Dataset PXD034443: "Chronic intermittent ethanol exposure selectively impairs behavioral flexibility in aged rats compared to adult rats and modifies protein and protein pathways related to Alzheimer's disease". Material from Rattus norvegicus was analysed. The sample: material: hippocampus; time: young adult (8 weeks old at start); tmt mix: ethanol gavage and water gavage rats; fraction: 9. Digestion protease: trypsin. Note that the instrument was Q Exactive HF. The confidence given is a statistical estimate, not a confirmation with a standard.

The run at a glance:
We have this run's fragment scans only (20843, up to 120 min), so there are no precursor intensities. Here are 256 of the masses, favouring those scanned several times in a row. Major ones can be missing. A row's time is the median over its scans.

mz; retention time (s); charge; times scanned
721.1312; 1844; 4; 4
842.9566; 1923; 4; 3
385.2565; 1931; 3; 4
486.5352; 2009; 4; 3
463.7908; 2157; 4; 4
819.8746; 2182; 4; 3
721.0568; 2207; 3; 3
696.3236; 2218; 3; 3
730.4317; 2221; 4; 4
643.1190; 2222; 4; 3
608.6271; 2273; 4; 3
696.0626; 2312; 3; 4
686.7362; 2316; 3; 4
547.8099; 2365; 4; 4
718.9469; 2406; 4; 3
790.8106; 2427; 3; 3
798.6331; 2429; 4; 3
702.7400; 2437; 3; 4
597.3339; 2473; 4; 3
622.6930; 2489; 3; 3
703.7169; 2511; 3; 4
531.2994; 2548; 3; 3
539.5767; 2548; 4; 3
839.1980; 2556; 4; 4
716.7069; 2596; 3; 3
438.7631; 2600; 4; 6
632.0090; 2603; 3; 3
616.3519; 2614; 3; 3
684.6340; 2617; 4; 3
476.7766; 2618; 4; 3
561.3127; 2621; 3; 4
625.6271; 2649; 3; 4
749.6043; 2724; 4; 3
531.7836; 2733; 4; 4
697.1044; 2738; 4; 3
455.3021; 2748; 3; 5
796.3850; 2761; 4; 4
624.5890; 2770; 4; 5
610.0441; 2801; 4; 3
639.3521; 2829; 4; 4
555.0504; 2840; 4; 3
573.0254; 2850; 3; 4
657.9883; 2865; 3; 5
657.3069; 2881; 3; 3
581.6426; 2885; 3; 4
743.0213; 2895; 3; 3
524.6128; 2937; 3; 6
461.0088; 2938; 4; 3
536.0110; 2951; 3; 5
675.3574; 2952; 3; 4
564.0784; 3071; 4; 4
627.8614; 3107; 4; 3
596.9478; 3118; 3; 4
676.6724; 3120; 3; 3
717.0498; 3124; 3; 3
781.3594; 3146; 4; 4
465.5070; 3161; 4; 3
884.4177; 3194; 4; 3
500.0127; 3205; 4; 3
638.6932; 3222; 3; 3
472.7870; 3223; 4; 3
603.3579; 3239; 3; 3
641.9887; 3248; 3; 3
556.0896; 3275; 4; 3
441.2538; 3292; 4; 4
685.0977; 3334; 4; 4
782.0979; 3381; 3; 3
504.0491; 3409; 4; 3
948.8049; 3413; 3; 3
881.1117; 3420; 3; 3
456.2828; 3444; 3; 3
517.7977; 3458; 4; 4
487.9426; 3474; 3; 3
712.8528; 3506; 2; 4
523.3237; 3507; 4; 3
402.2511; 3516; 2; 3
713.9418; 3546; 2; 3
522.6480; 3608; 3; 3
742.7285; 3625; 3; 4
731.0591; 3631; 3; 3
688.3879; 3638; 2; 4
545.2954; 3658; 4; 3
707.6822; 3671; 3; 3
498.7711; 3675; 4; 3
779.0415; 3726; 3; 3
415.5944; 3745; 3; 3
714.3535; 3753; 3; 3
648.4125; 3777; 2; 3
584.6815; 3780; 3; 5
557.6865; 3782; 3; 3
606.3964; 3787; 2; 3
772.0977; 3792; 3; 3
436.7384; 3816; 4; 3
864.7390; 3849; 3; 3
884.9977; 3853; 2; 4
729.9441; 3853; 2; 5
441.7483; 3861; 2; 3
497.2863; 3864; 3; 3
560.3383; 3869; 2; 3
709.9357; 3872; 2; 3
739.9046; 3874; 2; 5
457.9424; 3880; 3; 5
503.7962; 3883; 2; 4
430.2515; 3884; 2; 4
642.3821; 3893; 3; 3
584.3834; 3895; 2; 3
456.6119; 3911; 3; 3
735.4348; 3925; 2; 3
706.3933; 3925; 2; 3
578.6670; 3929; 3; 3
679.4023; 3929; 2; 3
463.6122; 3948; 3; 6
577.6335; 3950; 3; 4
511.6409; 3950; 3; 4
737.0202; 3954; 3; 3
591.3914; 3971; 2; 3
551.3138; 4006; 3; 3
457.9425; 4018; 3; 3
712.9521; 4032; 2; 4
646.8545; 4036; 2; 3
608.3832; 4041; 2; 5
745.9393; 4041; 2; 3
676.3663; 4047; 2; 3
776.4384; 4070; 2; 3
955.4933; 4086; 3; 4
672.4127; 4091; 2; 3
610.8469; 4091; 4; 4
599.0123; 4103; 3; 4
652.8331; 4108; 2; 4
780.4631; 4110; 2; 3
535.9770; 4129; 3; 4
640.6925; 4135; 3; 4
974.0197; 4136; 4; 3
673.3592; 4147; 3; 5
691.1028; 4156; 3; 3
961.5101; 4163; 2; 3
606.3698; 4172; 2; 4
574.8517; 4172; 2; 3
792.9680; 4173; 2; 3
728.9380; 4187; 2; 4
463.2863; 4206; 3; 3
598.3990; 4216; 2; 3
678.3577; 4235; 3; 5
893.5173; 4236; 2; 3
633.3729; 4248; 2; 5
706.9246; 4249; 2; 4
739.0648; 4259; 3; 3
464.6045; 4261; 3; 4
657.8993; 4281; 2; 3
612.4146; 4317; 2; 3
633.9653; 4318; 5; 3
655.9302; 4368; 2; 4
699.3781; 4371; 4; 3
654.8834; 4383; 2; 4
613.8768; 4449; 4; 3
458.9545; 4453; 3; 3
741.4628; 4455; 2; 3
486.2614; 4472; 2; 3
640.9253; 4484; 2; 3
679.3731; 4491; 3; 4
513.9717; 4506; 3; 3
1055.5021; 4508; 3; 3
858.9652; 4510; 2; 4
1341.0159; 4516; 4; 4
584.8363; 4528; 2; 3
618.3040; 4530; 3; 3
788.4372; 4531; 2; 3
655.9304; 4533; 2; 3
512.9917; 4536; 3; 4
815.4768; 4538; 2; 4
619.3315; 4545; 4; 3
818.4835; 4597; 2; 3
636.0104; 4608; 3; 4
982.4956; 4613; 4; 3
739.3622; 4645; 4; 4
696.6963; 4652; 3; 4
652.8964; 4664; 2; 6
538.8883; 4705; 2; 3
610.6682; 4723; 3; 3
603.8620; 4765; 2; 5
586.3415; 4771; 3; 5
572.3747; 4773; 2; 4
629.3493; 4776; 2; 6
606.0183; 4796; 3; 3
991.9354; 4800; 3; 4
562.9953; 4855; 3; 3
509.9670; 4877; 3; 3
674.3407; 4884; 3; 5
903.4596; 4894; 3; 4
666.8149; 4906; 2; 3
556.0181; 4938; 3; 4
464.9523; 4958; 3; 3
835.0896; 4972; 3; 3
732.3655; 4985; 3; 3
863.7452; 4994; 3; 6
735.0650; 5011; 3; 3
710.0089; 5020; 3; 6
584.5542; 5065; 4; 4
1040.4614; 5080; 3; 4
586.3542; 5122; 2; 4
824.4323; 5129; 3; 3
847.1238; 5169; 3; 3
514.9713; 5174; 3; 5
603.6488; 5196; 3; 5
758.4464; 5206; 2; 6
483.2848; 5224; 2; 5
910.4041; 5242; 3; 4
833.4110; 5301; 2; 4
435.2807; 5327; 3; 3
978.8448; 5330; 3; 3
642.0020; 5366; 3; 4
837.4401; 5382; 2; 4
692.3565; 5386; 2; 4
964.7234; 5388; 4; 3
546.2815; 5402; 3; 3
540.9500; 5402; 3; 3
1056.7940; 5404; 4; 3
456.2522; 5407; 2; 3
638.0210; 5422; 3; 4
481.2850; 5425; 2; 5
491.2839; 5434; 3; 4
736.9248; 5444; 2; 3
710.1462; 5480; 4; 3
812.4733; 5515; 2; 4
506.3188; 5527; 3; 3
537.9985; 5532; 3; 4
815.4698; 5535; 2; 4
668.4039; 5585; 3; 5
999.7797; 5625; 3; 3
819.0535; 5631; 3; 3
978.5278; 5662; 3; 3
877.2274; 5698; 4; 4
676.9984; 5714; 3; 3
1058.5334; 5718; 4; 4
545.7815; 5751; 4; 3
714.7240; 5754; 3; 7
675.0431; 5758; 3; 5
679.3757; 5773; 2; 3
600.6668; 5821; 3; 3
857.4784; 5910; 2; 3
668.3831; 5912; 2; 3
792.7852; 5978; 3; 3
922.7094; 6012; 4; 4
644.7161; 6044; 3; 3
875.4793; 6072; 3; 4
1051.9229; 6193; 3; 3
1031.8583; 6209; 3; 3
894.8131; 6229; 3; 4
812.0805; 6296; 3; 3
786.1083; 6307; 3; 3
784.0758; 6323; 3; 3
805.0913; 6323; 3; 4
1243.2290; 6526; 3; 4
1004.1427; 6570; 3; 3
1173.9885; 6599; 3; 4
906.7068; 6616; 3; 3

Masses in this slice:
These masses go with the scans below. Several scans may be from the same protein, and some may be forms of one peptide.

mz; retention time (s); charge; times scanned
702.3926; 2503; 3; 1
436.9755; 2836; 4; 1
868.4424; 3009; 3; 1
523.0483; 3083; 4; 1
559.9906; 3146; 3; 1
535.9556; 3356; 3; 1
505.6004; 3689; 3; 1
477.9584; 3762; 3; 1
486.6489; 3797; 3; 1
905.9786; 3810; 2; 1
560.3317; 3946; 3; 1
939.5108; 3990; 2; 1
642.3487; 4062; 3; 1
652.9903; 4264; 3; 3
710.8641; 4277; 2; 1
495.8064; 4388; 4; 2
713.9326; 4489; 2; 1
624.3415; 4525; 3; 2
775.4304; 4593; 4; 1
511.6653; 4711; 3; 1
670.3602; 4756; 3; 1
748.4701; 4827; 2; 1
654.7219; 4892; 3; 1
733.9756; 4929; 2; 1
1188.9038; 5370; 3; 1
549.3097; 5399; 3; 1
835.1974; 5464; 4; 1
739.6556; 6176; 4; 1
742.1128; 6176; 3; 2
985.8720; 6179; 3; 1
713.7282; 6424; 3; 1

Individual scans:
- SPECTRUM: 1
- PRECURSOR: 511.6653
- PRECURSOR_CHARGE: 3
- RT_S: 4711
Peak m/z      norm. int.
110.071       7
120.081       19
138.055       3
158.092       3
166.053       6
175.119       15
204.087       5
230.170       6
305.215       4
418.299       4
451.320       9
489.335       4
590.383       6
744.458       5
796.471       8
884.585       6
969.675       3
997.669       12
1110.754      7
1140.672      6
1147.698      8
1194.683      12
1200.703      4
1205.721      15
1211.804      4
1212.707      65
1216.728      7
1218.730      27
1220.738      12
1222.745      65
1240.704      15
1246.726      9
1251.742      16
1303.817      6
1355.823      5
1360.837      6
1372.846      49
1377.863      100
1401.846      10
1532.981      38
Best match: (tmtpro)-K(tmtpro)FLLTFR - 0.90
From: Adenylate cyclase type 5 (Adcy5, Q04400)
Peak assignments: 1532.98: precursor, 120.08: immonium F, 175.12: y1, 997.67: b3, 796.47: y6, 1110.75: b4, 884.59: b2, 1211.80: b5, 305.22: whole tag, 158.09: y1-NH3, 969.68: a3

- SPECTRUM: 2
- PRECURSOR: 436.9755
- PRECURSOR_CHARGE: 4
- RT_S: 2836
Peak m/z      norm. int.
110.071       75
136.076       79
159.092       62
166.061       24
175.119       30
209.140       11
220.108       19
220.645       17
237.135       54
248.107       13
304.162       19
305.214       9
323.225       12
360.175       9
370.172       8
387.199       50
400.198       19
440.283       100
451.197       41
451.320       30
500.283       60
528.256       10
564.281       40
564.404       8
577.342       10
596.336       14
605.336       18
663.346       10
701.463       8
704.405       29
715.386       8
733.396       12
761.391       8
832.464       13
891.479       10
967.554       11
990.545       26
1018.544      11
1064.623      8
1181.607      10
Best match: (tmtpro)-VHYQWYLM(ox)ER - 0.99
From: NADH dehydrogenase [ubiquinone] 1 alpha subcomplex subunit 1 (Ndufa1_predicted, A6JMH9)
Peak assignments: 136.08: immonium Y, 110.07: immonium H, 159.09: immonium W, 500.28: y4-CH4SO, 387.20: y3-CH4SO, 451.20: y3, 564.28: y4, 175.12: y1, 704.41: b3, 990.55: a5, 304.16: y2, 832.46: b4, 1018.54: b5, 1181.61: b6, 663.35: y5-CH4SO, 305.21: whole tag

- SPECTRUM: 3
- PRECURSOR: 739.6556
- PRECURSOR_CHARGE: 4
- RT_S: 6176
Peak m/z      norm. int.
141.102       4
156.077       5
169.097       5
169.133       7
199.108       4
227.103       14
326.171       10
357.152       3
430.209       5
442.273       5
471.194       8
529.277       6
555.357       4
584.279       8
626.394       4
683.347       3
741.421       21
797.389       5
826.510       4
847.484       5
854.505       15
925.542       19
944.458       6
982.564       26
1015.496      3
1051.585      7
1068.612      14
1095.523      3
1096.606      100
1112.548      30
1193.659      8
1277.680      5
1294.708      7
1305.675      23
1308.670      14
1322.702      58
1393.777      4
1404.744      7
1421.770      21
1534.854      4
Best match: (tmtpro)-HIADLAGNPEVILPVPAFNVINGGSH - 0.99
From: Alpha-enolase (Eno1, P04764)
Peak assignments: 1096.61: b8, 1322.70: b10, 1112.55: y11, 982.56: b7, 1305.68: b10-NH3, 741.42: b4, 1421.77: b11, 925.54: b6, 854.51: b5, 1308.67: y13, 227.10: internal PE, 1068.61: a8, 326.17: internal PEV, 1193.66: b9, 584.28: y6, 471.19: y5, 1404.74: b11-NH3, 1294.71: a10, 944.46: y9, 529.28: internal PAFNV, 169.10: internal PA, 797.39: y8, 156.08: y1, 430.21: internal PAFN, 442.27: b1, 826.51: a5, 1534.85: b12, 555.36: b2, 141.10: internal PA-CO, 199.11: internal PE-CO, 626.39: b3, 1393.78: a11, 1095.52: y11-NH3, 1015.50: y10, 357.15: y4, 683.35: y7

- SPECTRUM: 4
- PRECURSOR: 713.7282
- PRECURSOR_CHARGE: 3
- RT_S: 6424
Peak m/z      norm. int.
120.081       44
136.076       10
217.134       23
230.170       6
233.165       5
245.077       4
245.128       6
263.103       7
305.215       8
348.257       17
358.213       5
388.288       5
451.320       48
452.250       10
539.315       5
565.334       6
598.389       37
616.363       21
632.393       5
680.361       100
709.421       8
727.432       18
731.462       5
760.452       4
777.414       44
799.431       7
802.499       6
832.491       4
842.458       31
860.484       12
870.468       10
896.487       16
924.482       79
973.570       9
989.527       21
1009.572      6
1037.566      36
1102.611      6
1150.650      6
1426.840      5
Best match: (tmtpro)-M(ox)LDPFLLFDEFK(tmtpro) - 0.99
From: Pirin (Pir, Q5M827)
Peak assignments: 680.36: b3, 924.48: b5, 451.32: y1, 777.41: b4, 120.08: immonium F, 598.39: y2, 1037.57: b6, 842.46: y4, 217.13: internal PF-CO, 616.36: b3-CH4SO, 989.53: y5, 727.43: y3, 896.49: a5, 860.48: b5-CH4SO, 452.25: b1, 973.57: b6-CH4SO, 709.42: y3-H2O, 305.22: whole tag, 263.10: internal FD, 1150.65: b7, 245.13: internal PF, 565.33: b2, 1102.61: y6, 1009.57: a6, 358.21: internal PFL, 245.08: internal DE

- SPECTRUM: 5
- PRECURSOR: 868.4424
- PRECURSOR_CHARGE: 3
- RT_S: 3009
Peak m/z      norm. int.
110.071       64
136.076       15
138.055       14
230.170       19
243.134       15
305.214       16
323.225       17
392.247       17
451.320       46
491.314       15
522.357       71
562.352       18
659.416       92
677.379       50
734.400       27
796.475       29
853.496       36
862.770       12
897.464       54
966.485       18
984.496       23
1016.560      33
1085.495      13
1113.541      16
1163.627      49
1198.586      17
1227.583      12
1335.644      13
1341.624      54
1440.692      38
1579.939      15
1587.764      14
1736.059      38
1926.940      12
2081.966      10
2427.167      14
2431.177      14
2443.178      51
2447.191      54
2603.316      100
Best match: (tmtpro)-SVADGYSENNVFYGHHAK(tmtpro) - 0.99
From: WD repeat-containing protein 1 (Wdr1, Q5RKI0)
Peak assignments: 2603.32: precursor, 659.42: y3, 522.36: y2, 110.07: immonium H, 897.46: b6, 1341.62: b10, 677.38: b4, 1163.63: y7, 451.32: y1, 1440.69: b11, 853.50: y5, 1016.56: y6, 796.48: y4, 734.40: b5, 984.50: b7, 966.49: b7-H2O, 562.35: b3, 392.25: b1, 1113.54: b8, 305.21: whole tag, 491.31: b2, 136.08: immonium Y, 1587.76: b12, 1227.58: b9, 1926.94: y14, 862.77: precursor-NH3+++, 2081.97: b16

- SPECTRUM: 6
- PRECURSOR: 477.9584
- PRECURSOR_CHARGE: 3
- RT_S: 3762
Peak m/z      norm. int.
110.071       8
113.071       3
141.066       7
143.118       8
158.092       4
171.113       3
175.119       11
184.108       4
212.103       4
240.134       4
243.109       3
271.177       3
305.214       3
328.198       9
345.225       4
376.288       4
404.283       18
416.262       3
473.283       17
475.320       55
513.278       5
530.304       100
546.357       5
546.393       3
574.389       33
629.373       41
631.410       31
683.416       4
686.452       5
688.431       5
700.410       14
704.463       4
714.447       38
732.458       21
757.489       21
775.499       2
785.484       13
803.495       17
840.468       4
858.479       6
Best match: (tmtpro)-VAVGTAVGGAGLR - 0.99
From: Synaptotagmin-5 (Syt5, P47861)
Peak assignments: 530.30: y6, 475.32: b2, 629.37: y7, 714.45: b5-H2O, 574.39: b3, 631.41: b4, 732.46: b5, 404.28: b1, 473.28: y5, 803.50: b6, 700.41: y8, 785.48: b6-H2O, 175.12: y1, 328.20: y3-NH3, 143.12: internal AV-CO, 858.48: y10, 513.28: y6-NH3, 345.23: y3, 158.09: y1-NH3, 704.46: a5, 840.47: y10-H2O, 376.29: a1, 305.21: whole tag, 416.26: y4, 243.11: internal GGAG, 271.18: y2-NH3, 171.11: internal AV, 546.39: a3, 775.50: a6

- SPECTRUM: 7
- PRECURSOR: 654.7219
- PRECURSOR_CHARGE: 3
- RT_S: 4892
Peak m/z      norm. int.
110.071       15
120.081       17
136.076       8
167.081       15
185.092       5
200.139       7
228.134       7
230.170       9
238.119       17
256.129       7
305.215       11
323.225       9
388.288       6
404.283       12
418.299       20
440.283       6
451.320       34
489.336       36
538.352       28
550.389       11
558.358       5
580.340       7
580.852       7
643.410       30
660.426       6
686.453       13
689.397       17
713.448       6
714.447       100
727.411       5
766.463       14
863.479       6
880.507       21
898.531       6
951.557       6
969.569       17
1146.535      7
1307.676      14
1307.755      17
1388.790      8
Best match: (tmtpro)-LAPGAPSAINLDSK(tmtpro) - 0.99
From: Regulator of G-protein signaling 7 (Rgs7, P49803)
Peak assignments: 714.45: b5, 489.34: b2, 451.32: y1, 643.41: b4, 538.35: y2, 880.51: y5, 418.30: b1, 238.12: internal APS-H2O, 969.57: b8, 167.08: internal PS-H2O, 766.46: y4, 686.45: a5, 305.22: whole tag, 256.13: internal APS, 228.13: internal IN, 200.14: internal IN-CO, 898.53: b7, 863.48: y5-NH3, 951.56: b8-H2O, 185.09: internal PS

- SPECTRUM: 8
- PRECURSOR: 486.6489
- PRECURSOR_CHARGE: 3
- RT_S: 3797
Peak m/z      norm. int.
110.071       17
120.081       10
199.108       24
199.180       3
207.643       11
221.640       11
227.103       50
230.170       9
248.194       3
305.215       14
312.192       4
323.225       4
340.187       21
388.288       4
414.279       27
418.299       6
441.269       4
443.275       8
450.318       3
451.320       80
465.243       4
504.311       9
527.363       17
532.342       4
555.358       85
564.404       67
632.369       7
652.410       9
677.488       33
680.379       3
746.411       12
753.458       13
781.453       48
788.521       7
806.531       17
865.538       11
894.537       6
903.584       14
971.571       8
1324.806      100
Best match: (tmtpro)-HLPEIIK(tmtpro) - 0.99
From: Spectrin alpha chain, erythrocytic 1 (Spta1, D4A678)
Peak assignments: 555.36: b2, 451.32: y1, 564.40: y2, 227.10: internal PE, 781.45: b4, 677.49: y3, 414.28: a1, 199.11: internal PE-CO, 340.19: internal LPE, 527.36: a2, 806.53: y4, 110.07: immonium H, 305.22: whole tag, 903.58: y5, 753.46: a4, 221.64: b1++, 504.31: b6++, 652.41: b3, 788.52: y4-H2O, 894.54: b5

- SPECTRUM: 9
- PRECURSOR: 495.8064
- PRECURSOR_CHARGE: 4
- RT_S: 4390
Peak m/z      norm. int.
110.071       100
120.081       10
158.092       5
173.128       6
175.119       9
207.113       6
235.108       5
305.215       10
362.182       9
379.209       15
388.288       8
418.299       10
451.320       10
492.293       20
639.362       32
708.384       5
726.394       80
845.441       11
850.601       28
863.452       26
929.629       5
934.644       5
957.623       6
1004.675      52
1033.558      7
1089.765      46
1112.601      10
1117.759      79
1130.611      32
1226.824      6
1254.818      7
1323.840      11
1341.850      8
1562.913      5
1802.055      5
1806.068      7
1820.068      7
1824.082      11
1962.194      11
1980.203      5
Best match: (tmtpro)-IK(tmtpro)PGLHSFIFGR - 0.99
From: Guanine nucleotide exchange factor C9orf72 homolog (C9orf72, Q66HC3)
Peak assignments: 110.07: immonium H, 726.39: y6, 1117.76: b5, 1004.68: b4, 1089.77: a5, 1130.61: y10, 639.36: y5, 850.60: b2, 863.45: y7, 492.29: y4, 379.21: y3, 845.44: y7-H2O, 1323.84: b7-H2O, 418.30: b1, 1112.60: y10-H2O, 120.08: immonium F, 305.22: whole tag, 175.12: y1, 362.18: y3-NH3, 1341.85: b7, 1254.82: b6, 1033.56: y9, 1226.82: a6, 207.11: internal SF-CO, 158.09: y1-NH3, 1562.91: y11, 708.38: y6-H2O, 1980.20: precursor, 235.11: internal SF

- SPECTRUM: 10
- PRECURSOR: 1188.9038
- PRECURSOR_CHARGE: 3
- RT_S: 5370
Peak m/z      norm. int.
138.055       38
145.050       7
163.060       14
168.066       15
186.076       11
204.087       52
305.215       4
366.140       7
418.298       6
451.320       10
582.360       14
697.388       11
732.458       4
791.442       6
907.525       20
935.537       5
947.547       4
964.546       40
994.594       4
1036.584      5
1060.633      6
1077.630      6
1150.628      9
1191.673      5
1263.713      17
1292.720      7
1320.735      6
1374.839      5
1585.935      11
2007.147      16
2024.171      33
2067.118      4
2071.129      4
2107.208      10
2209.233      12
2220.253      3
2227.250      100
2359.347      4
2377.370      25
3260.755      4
Best match: (tmtpro)-LSN(HexNAc2Hex7)ITNIGPLDMK(tmtpro) - 0.90
From: Transmembrane protein 106B (Tmem106b, Q6AYA5)
Peak assignments: 2227.25: Y1, 204.09: HexNAc, 964.55: y6, 138.06: HexNAc fragment, 2024.17: Y0, 907.53: y5, 168.07: HexNAc-2H2O, 582.36: y2, 697.39: y3, 186.08: HexNAc-H2O, 451.32: y1, 1292.72: y9, 366.14: HexHexNAc, 1077.63: y7, 1060.63: b7, 418.30: b1, 1191.67: y8, 732.46: b4, 947.55: b6, 305.22: whole tag

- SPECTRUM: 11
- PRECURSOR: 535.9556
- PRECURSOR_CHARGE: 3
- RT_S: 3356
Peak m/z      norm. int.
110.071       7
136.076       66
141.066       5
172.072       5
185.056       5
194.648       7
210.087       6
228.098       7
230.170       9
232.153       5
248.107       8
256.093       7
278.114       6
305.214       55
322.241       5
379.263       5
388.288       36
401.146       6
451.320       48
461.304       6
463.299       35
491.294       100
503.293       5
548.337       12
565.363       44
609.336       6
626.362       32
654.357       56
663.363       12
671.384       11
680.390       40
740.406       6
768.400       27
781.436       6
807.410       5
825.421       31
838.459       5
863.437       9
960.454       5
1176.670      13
Best match: (tmtpro)-WYNGTDNK(tmtpro) - 0.99
From: Aspartate aminotransferase, cytoplasmic (Got1, P13221)
Peak assignments: 491.29: b1, 136.08: immonium Y, 654.36: b2, 305.21: whole tag, 451.32: y1, 565.36: y2, 680.39: y3, 463.30: a1, 626.36: a2, 825.42: b4, 768.40: b3, 663.36: y3-NH3, 548.34: y2-NH3, 278.11: internal YN, 740.41: a3, 781.44: y4, 838.46: y5, 807.41: b4-H2O, 172.07: internal NG

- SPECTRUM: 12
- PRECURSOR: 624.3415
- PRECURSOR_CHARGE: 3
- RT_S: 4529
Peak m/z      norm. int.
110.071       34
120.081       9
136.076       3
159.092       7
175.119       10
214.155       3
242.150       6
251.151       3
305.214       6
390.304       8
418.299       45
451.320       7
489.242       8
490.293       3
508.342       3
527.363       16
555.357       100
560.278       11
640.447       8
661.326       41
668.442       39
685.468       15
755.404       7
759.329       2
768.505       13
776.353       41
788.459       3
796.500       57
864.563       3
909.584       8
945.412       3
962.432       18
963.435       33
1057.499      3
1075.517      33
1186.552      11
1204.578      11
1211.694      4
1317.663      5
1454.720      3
Best match: (tmtpro)-IHLQLWDTAGQER - 0.99
From: Ras-related protein Rab-27A (Rab27a, P23640)
Peak assignments: 555.36: b2, 796.50: b4, 418.30: b1, 776.35: y7, 661.33: y6, 668.44: b3, 110.07: immonium H, 1075.52: y9, 962.43: y8, 527.36: a2, 768.51: a4, 1186.55: y10-NH3, 560.28: y5, 175.12: y1, 640.45: a3, 909.58: b5, 390.30: a1, 489.24: y4, 159.09: immonium W, 242.15: internal LQ, 305.21: whole tag, 251.15: internal HL, 945.41: y8-NH3, 214.16: internal LQ-CO, 1057.50: y9-H2O, 759.33: y7-NH3

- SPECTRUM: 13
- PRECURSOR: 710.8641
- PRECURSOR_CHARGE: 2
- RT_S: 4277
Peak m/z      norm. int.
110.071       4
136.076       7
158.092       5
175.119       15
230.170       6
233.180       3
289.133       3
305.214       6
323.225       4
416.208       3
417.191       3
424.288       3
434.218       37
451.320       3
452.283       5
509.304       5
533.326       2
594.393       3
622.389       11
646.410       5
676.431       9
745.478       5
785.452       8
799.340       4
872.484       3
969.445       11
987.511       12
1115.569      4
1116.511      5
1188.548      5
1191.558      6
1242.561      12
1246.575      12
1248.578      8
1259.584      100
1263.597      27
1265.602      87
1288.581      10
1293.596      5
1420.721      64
Best match: (tmtpro)-FGLYSDQMR - 0.99
From: Apolipoprotein A-I (Apoa1, P04639)
Peak assignments: 1420.72: precursor, 434.22: y3, 175.12: y1, 987.51: b6, 969.45: y8, 622.39: b3, 785.45: b4, 136.08: immonium Y, 305.21: whole tag, 452.28: b1, 158.09: y1-NH3, 509.30: b2, 799.34: y6, 1115.57: b7, 289.13: y2-NH3, 424.29: a1, 594.39: a3, 417.19: y3-NH3, 872.48: b5, 416.21: y3-H2O

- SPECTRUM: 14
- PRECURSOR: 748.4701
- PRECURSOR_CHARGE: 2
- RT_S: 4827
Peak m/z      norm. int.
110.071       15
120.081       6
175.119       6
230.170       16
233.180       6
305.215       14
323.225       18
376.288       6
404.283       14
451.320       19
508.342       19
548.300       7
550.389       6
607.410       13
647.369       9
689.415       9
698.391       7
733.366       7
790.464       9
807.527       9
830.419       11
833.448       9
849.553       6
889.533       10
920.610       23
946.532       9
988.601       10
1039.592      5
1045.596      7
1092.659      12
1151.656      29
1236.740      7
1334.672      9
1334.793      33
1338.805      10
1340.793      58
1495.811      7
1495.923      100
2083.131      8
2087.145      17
Best match: (tmtpro)-VGN(deam)LTVVGK(tmtpro) - 0.98
From: Aspartate aminotransferase, cytoplasmic (Got1, P13221)
Peak assignments: 920.61: y6, 451.32: y1, 508.34: y2, 404.28: b1, 305.22: whole tag, 607.41: y3, 1092.66: y8, 988.60: b7, 889.53: b6, 689.42: b4, 807.53: y5, 790.46: b5, 376.29: a1

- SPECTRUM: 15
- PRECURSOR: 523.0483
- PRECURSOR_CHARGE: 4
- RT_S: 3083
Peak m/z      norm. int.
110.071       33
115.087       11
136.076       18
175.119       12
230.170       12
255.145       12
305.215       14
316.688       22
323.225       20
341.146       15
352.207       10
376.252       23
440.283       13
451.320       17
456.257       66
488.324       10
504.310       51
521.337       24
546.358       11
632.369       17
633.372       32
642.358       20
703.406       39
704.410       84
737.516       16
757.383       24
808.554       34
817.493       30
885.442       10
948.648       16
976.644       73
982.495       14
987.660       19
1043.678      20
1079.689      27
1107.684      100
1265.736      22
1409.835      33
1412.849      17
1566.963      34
Best match: (tmtpro)-AK(tmtpro)PAMPQDSVPSPR - 0.99
From: ATP-citrate synthase (Acly, P16638)
Peak assignments: 1107.68: b5, 976.64: b4, 456.26: y4, 808.55: b2, 1079.69: a5, 757.38: y7, 376.25: b1, 642.36: y6, 948.65: a4, 341.15: internal PQD, 305.22: whole tag, 982.50: y9, 255.15: y2-NH3, 175.12: y1, 885.44: y8

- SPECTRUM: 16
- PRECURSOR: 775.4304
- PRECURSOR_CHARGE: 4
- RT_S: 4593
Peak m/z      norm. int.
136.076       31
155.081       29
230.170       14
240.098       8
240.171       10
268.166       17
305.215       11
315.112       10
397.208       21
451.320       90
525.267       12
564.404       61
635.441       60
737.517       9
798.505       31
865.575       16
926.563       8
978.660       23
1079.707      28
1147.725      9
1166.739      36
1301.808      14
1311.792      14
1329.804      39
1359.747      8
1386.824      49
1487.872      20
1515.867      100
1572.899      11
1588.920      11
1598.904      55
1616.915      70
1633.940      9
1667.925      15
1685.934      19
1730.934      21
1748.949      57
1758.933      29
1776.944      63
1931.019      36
Best match: (tmtpro)-K(tmtpro)QITSYGETC(cam)PGLEQYAIK(tmtpro) - 0.99
From: T-complex protein 1 subunit theta (Cct8, D4ACB8)
Peak assignments: 1515.87: b8, 451.32: y1, 1616.92: b9, 1776.94: b10, 564.40: y2, 635.44: y3, 1748.95: a10, 1598.90: b9-H2O, 1386.82: b7, 1329.80: b6, 1166.74: b5, 1931.02: b12, 798.51: y4, 136.08: immonium Y, 1758.93: b10-H2O, 155.08: internal PG, 1079.71: b4, 978.66: b3, 397.21: internal PGLE, 1487.87: a8, 268.17: internal PGL, 865.58: b2, 1301.81: a6, 1311.79: b6-H2O, 525.27: internal PGLEQ, 1588.92: a9, 305.22: whole tag, 315.11: internal C(cam)PG, 737.52: b1, 926.56: y5

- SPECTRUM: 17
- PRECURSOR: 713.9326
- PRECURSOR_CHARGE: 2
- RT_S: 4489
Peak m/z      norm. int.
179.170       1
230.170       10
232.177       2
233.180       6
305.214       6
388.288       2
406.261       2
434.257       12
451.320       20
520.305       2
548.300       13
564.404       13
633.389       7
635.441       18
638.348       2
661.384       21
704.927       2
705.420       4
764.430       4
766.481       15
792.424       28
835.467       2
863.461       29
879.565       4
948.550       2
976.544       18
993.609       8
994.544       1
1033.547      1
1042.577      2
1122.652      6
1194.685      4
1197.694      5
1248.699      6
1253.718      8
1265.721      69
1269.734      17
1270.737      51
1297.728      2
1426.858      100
Best match: (tmtpro)-ENLMALK(tmtpro) - 0.99
From: Palmitoyl-protein thioesterase 1 (Ppt1, P45479)
Peak assignments: 1426.86: precursor, 863.46: b5, 792.42: b4, 661.38: b3, 451.32: y1, 635.44: y3, 976.54: b6, 766.48: y4, 548.30: b2, 564.40: y2, 434.26: b1, 993.61: y6, 633.39: a3, 305.21: whole tag, 879.57: y5, 705.42: precursor-NH3++, 764.43: a4, 835.47: a5, 406.26: a1, 948.55: a6, 704.93: precursor-H2O++, 520.31: a2

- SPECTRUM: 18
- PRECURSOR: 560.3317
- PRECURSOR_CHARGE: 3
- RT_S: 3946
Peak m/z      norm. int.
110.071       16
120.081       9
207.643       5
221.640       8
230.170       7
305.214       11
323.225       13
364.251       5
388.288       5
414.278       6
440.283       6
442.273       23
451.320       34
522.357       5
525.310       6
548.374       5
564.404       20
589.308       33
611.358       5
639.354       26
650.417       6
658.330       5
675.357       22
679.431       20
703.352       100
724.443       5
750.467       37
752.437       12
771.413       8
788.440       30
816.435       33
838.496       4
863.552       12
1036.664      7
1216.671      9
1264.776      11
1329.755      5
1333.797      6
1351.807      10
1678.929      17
Best match: (tmtpro)-HM(ox)NLLADLK(tmtpro) - 0.99
From: 3',5'-cyclic-AMP phosphodiesterase 4D (Pde4d, P14270)
Peak assignments: 703.35: b3, 750.47: y4, 451.32: y1, 589.31: b2, 816.44: b4, 788.44: a4, 639.35: b3-CH4SO, 442.27: b1, 675.36: a3, 564.40: y2, 679.43: y3, 110.07: immonium H, 863.55: y5, 752.44: b4-CH4SO, 305.21: whole tag, 221.64: b1++, 525.31: b2-CH4SO, 414.28: a1

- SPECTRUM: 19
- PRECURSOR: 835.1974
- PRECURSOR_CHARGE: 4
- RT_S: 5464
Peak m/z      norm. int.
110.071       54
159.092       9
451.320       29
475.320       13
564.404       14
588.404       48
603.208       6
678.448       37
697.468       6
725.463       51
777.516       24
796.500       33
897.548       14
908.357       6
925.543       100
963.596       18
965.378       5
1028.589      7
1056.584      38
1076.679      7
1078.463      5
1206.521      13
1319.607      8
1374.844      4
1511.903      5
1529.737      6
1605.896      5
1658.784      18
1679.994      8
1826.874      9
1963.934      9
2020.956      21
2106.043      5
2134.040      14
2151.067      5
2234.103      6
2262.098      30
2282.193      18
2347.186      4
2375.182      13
Best match: (tmtpro)-GILHAEMPC(cam)SEEPAHGLQLWVNLK(tmtpro) - 0.99
From: Pirin (Pir, Q5M827)
Peak assignments: 925.54: b6, 110.07: immonium H, 725.46: b4, 588.40: b3, 1056.58: b7, 678.45: y3, 796.50: b5, 2262.10: b18, 451.32: y1, 777.52: y4, 2020.96: b16, 1658.78: b12, 2282.19: y17, 963.60: y5, 897.55: a6, 564.40: y2, 2134.04: b17, 475.32: b2, 2375.18: b19, 1963.93: b15, 159.09: immonium W, 1826.87: b14, 1679.99: y12, 1028.59: a7, 1076.68: y6, 697.47: a4, 603.21: internal PC(cam)SEE, 2234.10: a18, 1529.74: b11, 2106.04: a17, 1511.90: y10, 2347.19: a19, 1374.84: y9

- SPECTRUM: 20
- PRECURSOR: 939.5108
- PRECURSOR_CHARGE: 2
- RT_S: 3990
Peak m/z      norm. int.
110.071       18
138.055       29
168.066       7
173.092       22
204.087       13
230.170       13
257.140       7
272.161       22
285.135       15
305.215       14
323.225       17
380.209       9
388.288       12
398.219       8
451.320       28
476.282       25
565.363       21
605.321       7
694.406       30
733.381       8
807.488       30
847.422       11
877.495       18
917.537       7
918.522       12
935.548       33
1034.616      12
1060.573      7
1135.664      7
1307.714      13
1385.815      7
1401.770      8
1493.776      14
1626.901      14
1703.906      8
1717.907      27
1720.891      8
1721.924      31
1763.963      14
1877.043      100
Best match: TAVLGEGDTVQLENK(tmtpro) - 0.99
From: Pirin (Pir, Q5M827)
Peak assignments: 935.55: y5, 694.41: y3, 807.49: y4, 451.32: y1, 272.16: b3, 173.09: b2, 565.36: y2, 305.22: whole tag, 1493.78: y11, 1307.71: y9, 918.52: y5-NH3, 1034.62: y6, 917.54: y5-H2O, 1135.66: y7

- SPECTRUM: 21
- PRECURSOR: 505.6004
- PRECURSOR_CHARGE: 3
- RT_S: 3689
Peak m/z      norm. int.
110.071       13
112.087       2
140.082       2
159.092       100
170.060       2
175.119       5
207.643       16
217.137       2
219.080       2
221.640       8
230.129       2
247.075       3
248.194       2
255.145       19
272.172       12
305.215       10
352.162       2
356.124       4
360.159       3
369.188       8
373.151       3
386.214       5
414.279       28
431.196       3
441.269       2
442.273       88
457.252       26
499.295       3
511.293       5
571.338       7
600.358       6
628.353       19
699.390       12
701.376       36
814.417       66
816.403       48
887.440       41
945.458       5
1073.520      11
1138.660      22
Best match: (tmtpro)-HWADMLANPR - 0.99
From: Synaptotagmin-5 (Syt5, P47861)
Peak assignments: 159.09: immonium W, 442.27: b1, 814.42: b4, 816.40: y7, 887.44: y8, 701.38: y6, 414.28: a1, 457.25: y4, 255.15: y2-NH3, 628.35: b2, 110.07: immonium H, 699.39: b3, 272.17: y2, 1073.52: y9, 305.22: whole tag, 221.64: b1++, 369.19: y3-NH3, 600.36: a2, 945.46: b5, 175.12: y1, 386.21: y3, 373.15: internal WAD, 360.16: internal DML, 431.20: internal ADML, 247.08: internal DM, 112.09: immonium R-NH3, 219.08: internal DM-CO

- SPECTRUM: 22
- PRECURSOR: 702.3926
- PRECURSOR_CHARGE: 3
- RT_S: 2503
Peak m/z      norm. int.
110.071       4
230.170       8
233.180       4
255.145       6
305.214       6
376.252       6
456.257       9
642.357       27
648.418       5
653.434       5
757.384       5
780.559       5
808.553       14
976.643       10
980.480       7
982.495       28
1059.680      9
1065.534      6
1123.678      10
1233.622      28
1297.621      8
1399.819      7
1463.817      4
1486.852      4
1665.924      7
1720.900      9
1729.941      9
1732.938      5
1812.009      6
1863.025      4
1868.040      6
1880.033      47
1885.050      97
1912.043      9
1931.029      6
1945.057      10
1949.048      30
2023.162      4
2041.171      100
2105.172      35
Compared with scan 15, this peptide measures about 15.99 Da heavier. The peaks in common include scan 15's b1, b2, b4, y4, y6, y7 and y9. Shifted by that mass: that scan's b5 to 1123.68.
Best match: (tmtpro)-AK(tmtpro)PAM(ox)PQDSVPSPR - 0.99
From: ATP-citrate synthase (Acly, P16638)
Peak assignments: 2105.17: precursor, 982.50: y9, 1233.62: y12-CH4SO, 642.36: y6, 808.55: b2, 976.64: b4, 1123.68: b5, 456.26: y4, 1059.68: b5-CH4SO, 1297.62: y12, 1399.82: b8-CH4SO, 1665.92: y13-CH4SO, 305.21: whole tag, 255.15: y2-NH3, 376.25: b1, 1065.53: y10-CH4SO, 780.56: a2, 757.38: y7, 1486.85: b9-CH4SO, 1463.82: b8

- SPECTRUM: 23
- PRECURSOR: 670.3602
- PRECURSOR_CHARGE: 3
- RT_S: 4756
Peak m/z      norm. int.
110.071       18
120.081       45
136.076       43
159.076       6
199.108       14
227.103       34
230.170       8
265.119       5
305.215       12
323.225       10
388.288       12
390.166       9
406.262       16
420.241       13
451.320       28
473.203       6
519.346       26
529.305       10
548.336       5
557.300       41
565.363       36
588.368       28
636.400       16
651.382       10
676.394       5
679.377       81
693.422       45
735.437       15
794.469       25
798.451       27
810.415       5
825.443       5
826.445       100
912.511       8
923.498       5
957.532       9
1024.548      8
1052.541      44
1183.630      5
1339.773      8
Best match: (tmtpro)-TIC(cam)FPEYTGANK(tmtpro) - 0.99
From: Guanine nucleotide-binding protein G(i) subunit alpha-2 (Gnai2, P04897)
Peak assignments: 826.45: b4, 679.38: b3, 120.08: immonium F, 693.42: y4, 1052.54: b6, 136.08: immonium Y, 565.36: y2, 227.10: internal PE, 451.32: y1, 798.45: a4, 519.35: b2, 794.47: y5, 636.40: y3, 406.26: b1, 199.11: internal PE-CO, 305.22: whole tag, 651.38: a3, 957.53: y6, 390.17: internal PEY, 1024.55: a6, 159.08: internal TG, 676.39: y4-NH3, 923.50: b5, 265.12: internal YT, 548.34: y2-NH3, 1183.63: y8

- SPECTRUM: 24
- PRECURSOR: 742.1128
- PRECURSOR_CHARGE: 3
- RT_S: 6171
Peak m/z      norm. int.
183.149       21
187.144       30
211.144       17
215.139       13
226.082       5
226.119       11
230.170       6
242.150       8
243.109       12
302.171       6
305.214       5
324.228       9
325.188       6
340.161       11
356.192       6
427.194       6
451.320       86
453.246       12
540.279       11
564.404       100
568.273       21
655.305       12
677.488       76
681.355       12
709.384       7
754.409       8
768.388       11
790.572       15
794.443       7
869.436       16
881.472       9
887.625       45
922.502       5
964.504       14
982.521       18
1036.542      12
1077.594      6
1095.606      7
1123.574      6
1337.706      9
Best match: TISPQNIDILQNPLLIK(tmtpro) - 0.99
From: Alpha-N-acetylgalactosaminidase (Naga, Q66H12)
Peak assignments: 564.40: y2, 451.32: y1, 677.49: y3, 887.63: y5, 187.14: a2, 568.27: internal PQNID, 183.15: internal PL-CO, 982.52: b9, 211.14: internal PL, 869.44: b8, 790.57: y4, 964.50: b9-H2O, 215.14: b2, 453.25: internal PQNI, 681.36: internal PQNIDI, 243.11: internal QN, 226.12: internal PQ, 340.16: internal PQN, 324.23: internal PLL, 1337.71: b12, 754.41: b7, 242.15: internal LQ, 1095.61: b10, 325.19: internal NPL, 302.17: b3, 356.19: internal QNI, 1077.59: b10-H2O, 427.19: internal SPQN, 305.21: whole tag

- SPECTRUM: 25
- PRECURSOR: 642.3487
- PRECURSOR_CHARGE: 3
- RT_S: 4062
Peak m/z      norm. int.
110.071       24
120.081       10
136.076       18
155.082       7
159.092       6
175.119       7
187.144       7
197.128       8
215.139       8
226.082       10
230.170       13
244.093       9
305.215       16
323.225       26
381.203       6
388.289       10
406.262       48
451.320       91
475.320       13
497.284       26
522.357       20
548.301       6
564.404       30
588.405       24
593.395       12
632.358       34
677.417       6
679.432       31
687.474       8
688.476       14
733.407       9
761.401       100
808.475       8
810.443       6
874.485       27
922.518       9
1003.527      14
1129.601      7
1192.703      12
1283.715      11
Best match: (tmtpro)-TPEELENEDLK(tmtpro) - 0.99
From: SEC14-like protein 1 (Sec14l1, A6HL08)
Peak assignments: 761.40: b4, 451.32: y1, 406.26: b1, 632.36: b3, 679.43: y3, 564.40: y2, 874.49: b5, 305.22: whole tag, 1003.53: b6, 475.32: a2, 226.08: internal EN-H2O, 922.52: y5, 733.41: a4, 244.09: internal EN, 808.48: y4

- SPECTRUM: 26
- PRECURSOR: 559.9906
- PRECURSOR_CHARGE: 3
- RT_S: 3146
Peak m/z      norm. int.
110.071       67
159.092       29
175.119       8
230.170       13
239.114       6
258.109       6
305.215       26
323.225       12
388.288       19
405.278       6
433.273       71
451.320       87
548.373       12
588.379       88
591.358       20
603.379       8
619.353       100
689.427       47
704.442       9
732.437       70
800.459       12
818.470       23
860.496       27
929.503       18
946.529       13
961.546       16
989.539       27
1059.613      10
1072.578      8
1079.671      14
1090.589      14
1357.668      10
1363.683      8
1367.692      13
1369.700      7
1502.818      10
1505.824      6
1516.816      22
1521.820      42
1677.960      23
Best match: (tmtpro)-QWLQETHK(tmtpro) - 0.99
From: SEC14-like protein 1 (Sec14l1, A6HL08)
Peak assignments: 619.35: b2, 588.38: y2, 451.32: y1, 433.27: b1, 732.44: b3, 110.07: immonium H, 689.43: y3, 159.09: immonium W, 989.54: b5, 860.50: b4, 305.22: whole tag, 1677.96: precursor, 818.47: y4, 591.36: a2, 929.50: y5-NH3, 961.55: a5, 1090.59: b6, 946.53: y5, 800.46: y4-H2O, 1059.61: y6, 704.44: a3, 1072.58: b6-H2O, 405.28: a1, 239.11: internal TH, 258.11: internal QE

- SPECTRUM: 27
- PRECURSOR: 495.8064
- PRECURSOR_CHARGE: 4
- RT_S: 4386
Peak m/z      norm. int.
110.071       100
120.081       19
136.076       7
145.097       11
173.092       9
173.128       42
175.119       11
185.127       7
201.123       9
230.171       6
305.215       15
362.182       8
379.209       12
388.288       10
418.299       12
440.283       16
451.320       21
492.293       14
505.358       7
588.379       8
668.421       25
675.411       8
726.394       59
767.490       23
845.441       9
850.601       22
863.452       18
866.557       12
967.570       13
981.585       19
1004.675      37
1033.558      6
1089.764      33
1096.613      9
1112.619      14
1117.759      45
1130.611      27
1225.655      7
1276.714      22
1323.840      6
The same precursor as scan 9 and at about the same time. Recurring here: scan 9's b5, y1, y3, y4, y6, y7, y9 and y10.
Best match: (tmtpro)-IK(tmtpro)PGLHSFIFGR - 0.99
From: Guanine nucleotide exchange factor C9orf72 homolog (C9orf72, Q66HC3)
Peak assignments: 110.07: immonium H, 726.39: y6, 1117.76: b5, 1004.68: b4, 1089.76: a5, 1130.61: y10, 850.60: b2, 120.08: immonium F, 863.45: y7, 305.22: whole tag, 492.29: y4, 379.21: y3, 418.30: b1, 175.12: y1, 845.44: y7-H2O, 362.18: y3-NH3, 1033.56: y9, 1323.84: b7-H2O

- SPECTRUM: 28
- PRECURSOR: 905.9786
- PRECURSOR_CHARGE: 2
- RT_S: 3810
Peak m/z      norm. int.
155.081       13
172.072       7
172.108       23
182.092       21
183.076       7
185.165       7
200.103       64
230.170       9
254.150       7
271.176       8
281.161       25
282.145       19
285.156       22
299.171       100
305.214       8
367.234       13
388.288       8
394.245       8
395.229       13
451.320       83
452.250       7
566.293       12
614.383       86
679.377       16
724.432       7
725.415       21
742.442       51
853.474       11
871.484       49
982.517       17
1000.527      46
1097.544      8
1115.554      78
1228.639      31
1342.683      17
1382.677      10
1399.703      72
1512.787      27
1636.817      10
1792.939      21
Best match: QAVIGNLDEEQYK(tmtpro) - 0.99
From: SBF1/SBF2 domain-containing protein (6430548M08Rikl, A6IZL7)
Peak assignments: 299.17: b3, 614.38: y2, 451.32: y1, 1115.55: y6, 1399.70: y9, 200.10: b2, 742.44: y3, 871.48: y4, 1000.53: y5, 1228.64: y7, 1512.79: y10, 281.16: b3-H2O, 172.11: a2, 285.16: internal IGN, 725.42: y3-NH3, 182.09: b2-H2O, 282.15: b3-NH3, 1342.68: y8, 982.52: y5-H2O, 679.38: b7-NH3, 395.23: b4-NH3, 566.29: b6-NH3, 853.47: y4-H2O, 1382.68: y9-NH3, 305.21: whole tag, 394.25: b4-H2O, 271.18: a3, 1097.54: y6-H2O, 183.08: b2-NH3, 172.07: internal GN, 452.25: b5-NH3, 724.43: y3-H2O

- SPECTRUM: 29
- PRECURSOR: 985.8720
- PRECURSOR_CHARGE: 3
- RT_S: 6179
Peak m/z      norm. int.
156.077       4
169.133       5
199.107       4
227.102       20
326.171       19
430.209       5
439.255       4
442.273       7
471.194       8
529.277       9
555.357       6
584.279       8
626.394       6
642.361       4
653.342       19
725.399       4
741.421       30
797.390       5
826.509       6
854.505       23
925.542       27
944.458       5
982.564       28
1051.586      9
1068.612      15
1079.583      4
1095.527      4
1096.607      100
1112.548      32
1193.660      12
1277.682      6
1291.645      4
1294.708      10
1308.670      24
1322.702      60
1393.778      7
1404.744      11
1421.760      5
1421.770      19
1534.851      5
The same neutral mass as scan 3, at another charge and at about the same time. Shared peaks include that scan's b12, y1, y5, y6, y8, y9, y11 and y13.
Best match: (tmtpro)-HIADLAGNPEVILPVPAFNVINGGSH - 0.99
From: Alpha-enolase (Eno1, P04764)
Peak assignments: 1096.61: b8, 1322.70: b10, 1112.55: y11, 741.42: b4, 982.56: b7, 925.54: b6, 1308.67: y13, 854.51: b5, 227.10: internal PE, 653.34: b10-NH3++, 326.17: internal PEV, 1421.77: b11, 1068.61: a8, 1193.66: b9, 1404.74: b11-NH3, 1294.71: a10, 529.28: internal PAFNV, 584.28: y6, 471.19: y5, 442.27: b1, 1393.78: a11, 826.51: a5, 626.39: b3, 555.36: b2, 797.39: y8, 430.21: internal PAFN, 1421.76: y14, 944.46: y9, 1534.85: b12, 199.11: internal PE-CO, 156.08: y1, 1095.53: y11-NH3, 642.36: internal PAFNVI, 1291.65: y13-NH3, 439.26: internal PEVI, 1079.58: b8-NH3

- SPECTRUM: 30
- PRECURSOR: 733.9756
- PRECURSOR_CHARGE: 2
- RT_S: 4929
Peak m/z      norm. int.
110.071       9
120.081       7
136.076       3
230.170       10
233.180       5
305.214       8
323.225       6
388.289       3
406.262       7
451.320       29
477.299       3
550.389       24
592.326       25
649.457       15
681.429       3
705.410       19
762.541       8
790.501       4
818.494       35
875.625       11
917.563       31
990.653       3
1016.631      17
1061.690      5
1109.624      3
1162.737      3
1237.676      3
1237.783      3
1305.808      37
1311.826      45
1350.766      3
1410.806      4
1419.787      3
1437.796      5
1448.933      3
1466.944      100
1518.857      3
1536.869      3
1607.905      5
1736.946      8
Best match: (tmtpro)-TADLLVVK(tmtpro) - 0.99
From: Transporter (Slc6a2, A6KD51)
Peak assignments: 1466.94: precursor, 818.49: b5, 917.56: b6, 451.32: y1, 592.33: b3, 550.39: y2, 705.41: b4, 1016.63: b7, 649.46: y3, 875.63: y5, 762.54: y4, 305.21: whole tag, 406.26: b1, 1061.69: y7, 790.50: a5, 990.65: y6, 477.30: b2

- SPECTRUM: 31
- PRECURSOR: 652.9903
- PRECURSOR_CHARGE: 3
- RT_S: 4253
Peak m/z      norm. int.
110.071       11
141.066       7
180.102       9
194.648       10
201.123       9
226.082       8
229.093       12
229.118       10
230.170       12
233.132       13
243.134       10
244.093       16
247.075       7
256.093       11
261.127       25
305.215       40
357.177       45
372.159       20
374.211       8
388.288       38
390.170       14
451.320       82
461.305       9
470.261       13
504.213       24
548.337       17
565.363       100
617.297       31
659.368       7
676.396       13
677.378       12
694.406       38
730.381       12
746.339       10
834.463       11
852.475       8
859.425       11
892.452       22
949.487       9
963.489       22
Best match: IDQLM(ox)IEMDGTENK(tmtpro) - 0.99
From: Alpha-enolase (Eno1, P04764)
Peak assignments: 565.36: y2, 451.32: y1, 357.18: b3, 305.22: whole tag, 694.41: y3, 617.30: b5, 261.13: internal LM(ox), 504.21: internal DQLM(ox), 372.16: internal M(ox)IE-H2O, 548.34: y2-NH3, 244.09: internal DQ, 390.17: internal M(ox)IE, 676.40: y3-H2O, 470.26: b4, 233.13: internal LM(ox)-CO, 677.38: y3-NH3, 730.38: b6, 859.43: b7, 834.46: y5-H2O, 229.12: b2, 243.13: internal IE, 949.49: y6-H2O, 201.12: a2, 852.48: y5, 374.21: internal LM(ox)I, 247.08: internal MD

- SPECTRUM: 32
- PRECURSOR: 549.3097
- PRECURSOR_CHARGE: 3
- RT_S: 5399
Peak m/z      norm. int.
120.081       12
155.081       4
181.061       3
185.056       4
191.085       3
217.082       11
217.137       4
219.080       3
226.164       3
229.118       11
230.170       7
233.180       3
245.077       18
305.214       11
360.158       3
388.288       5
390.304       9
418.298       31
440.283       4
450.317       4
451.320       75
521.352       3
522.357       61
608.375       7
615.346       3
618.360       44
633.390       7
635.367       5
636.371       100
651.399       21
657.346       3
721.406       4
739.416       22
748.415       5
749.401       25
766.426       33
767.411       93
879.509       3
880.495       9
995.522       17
Best match: (tmtpro)-IMSMIDEAK(tmtpro) - 0.99
From: Apolipoprotein A-I (Apoa1, P04639)
Peak assignments: 636.37: b3, 767.41: b4, 451.32: y1, 522.36: y2, 618.36: b3-H2O, 766.43: y4, 418.30: b1, 749.40: b4-H2O, 739.42: a4, 651.40: y3, 245.08: internal DE, 995.52: b6, 217.08: internal DE-CO, 305.21: whole tag, 229.12: internal ID, 390.30: a1, 880.50: b5, 608.38: a3, 633.39: y3-H2O, 748.42: y4-H2O, 226.16: y1++, 879.51: y5, 191.09: internal MS-CO, 360.16: internal MID, 219.08: internal MS

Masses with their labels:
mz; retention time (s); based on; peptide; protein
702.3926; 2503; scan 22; (tmtpro)-AK(tmtpro)PAM(ox)PQDSVPSPR; Acly
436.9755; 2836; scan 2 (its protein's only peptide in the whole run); (tmtpro)-VHYQWYLM(ox)ER; NADH dehydrogenase [ubiquinone] 1 alpha subcomplex subunit 1 (A6JMH9) (rests on one peptide)
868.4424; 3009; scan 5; (tmtpro)-SVADGYSENNVFYGHHAK(tmtpro); Wdr1
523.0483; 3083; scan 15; (tmtpro)-AK(tmtpro)PAMPQDSVPSPR; Acly
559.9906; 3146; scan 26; (tmtpro)-QWLQETHK(tmtpro); Sec14l1
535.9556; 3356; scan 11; (tmtpro)-WYNGTDNK(tmtpro); Got1
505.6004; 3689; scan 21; (tmtpro)-HWADMLANPR; Syt5
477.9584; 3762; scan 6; (tmtpro)-VAVGTAVGGAGLR; Syt5
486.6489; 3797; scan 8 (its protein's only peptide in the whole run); (tmtpro)-HLPEIIK(tmtpro); Spta1 (rests on one peptide)
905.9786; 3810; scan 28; QAVIGNLDEEQYK(tmtpro); SBF1/SBF2 domain-containing protein (A6IZL7)
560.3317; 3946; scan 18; (tmtpro)-HM(ox)NLLADLK(tmtpro); Pde4d
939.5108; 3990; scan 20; TAVLGEGDTVQLENK(tmtpro); Pir
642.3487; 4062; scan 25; (tmtpro)-TPEELENEDLK(tmtpro); Sec14l1
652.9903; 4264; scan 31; IDQLM(ox)IEMDGTENK(tmtpro); Eno1
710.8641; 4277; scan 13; (tmtpro)-FGLYSDQMR; Apoa1
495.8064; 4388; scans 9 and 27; (tmtpro)-IK(tmtpro)PGLHSFIFGR; C9orf72
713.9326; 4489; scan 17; (tmtpro)-ENLMALK(tmtpro); Ppt1
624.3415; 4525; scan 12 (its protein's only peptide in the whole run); (tmtpro)-IHLQLWDTAGQER; Rab27a (rests on one peptide)
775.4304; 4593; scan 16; (tmtpro)-K(tmtpro)QITSYGETC(cam)PGLEQYAIK(tmtpro); Cct8
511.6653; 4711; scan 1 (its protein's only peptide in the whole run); (tmtpro)-K(tmtpro)FLLTFR; Adcy5 (rests on one peptide)
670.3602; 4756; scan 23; (tmtpro)-TIC(cam)FPEYTGANK(tmtpro); Gnai2
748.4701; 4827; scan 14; (tmtpro)-VGN(deam)LTVVGK(tmtpro); Got1
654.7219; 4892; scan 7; (tmtpro)-LAPGAPSAINLDSK(tmtpro); Rgs7
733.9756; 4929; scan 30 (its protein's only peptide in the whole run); (tmtpro)-TADLLVVK(tmtpro); Slc6a2 (rests on one peptide)
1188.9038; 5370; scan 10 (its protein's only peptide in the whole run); (tmtpro)-LSN(HexNAc2Hex7)ITNIGPLDMK(tmtpro); Tmem106b (rests on one peptide)
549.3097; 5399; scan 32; (tmtpro)-IMSMIDEAK(tmtpro); Apoa1
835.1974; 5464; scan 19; (tmtpro)-GILHAEMPC(cam)SEEPAHGLQLWVNLK(tmtpro); Pir
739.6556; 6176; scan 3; (tmtpro)-HIADLAGNPEVILPVPAFNVINGGSH; Eno1
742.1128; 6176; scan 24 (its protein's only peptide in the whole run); TISPQNIDILQNPLLIK(tmtpro); Naga (rests on one peptide)
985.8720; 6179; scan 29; (tmtpro)-HIADLAGNPEVILPVPAFNVINGGSH; Eno1
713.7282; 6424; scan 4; (tmtpro)-M(ox)LDPFLLFDEFK(tmtpro); Pir

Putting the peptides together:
- Scans 3, 29 and 31: 2 peptides of Alpha-enolase (Eno1, P04764). These scans cover residues 90-103 and 133-158 of its 434 residues.
- Scans 4, 19 and 20: 3 peptides of Pirin (Pir, Q5M827). These scans cover residues 35-46, 98-121 and 217-231 of its 291 residues.
- Scans 6 and 21: 2 peptides of Synaptotagmin-5 (Syt5, P47861). These scans cover residues 343-365 of its 386 residues.
- Scans 11 and 14: 2 peptides of Aspartate aminotransferase, cytoplasmic (Got1, P13221). These scans cover residues 123-130 and 268-276 of its 413 residues.
- Scans 13 and 32: 2 peptides of Apolipoprotein A-I (Apoa1, P04639). These scans cover residues 182-190 and 246-254 of its 259 residues.
- Scans 25 and 26: 2 peptides of SEC14-like protein 1 (Sec14l1, A6HL08). These scans cover residues 265-272 and 509-519 of its 720 residues.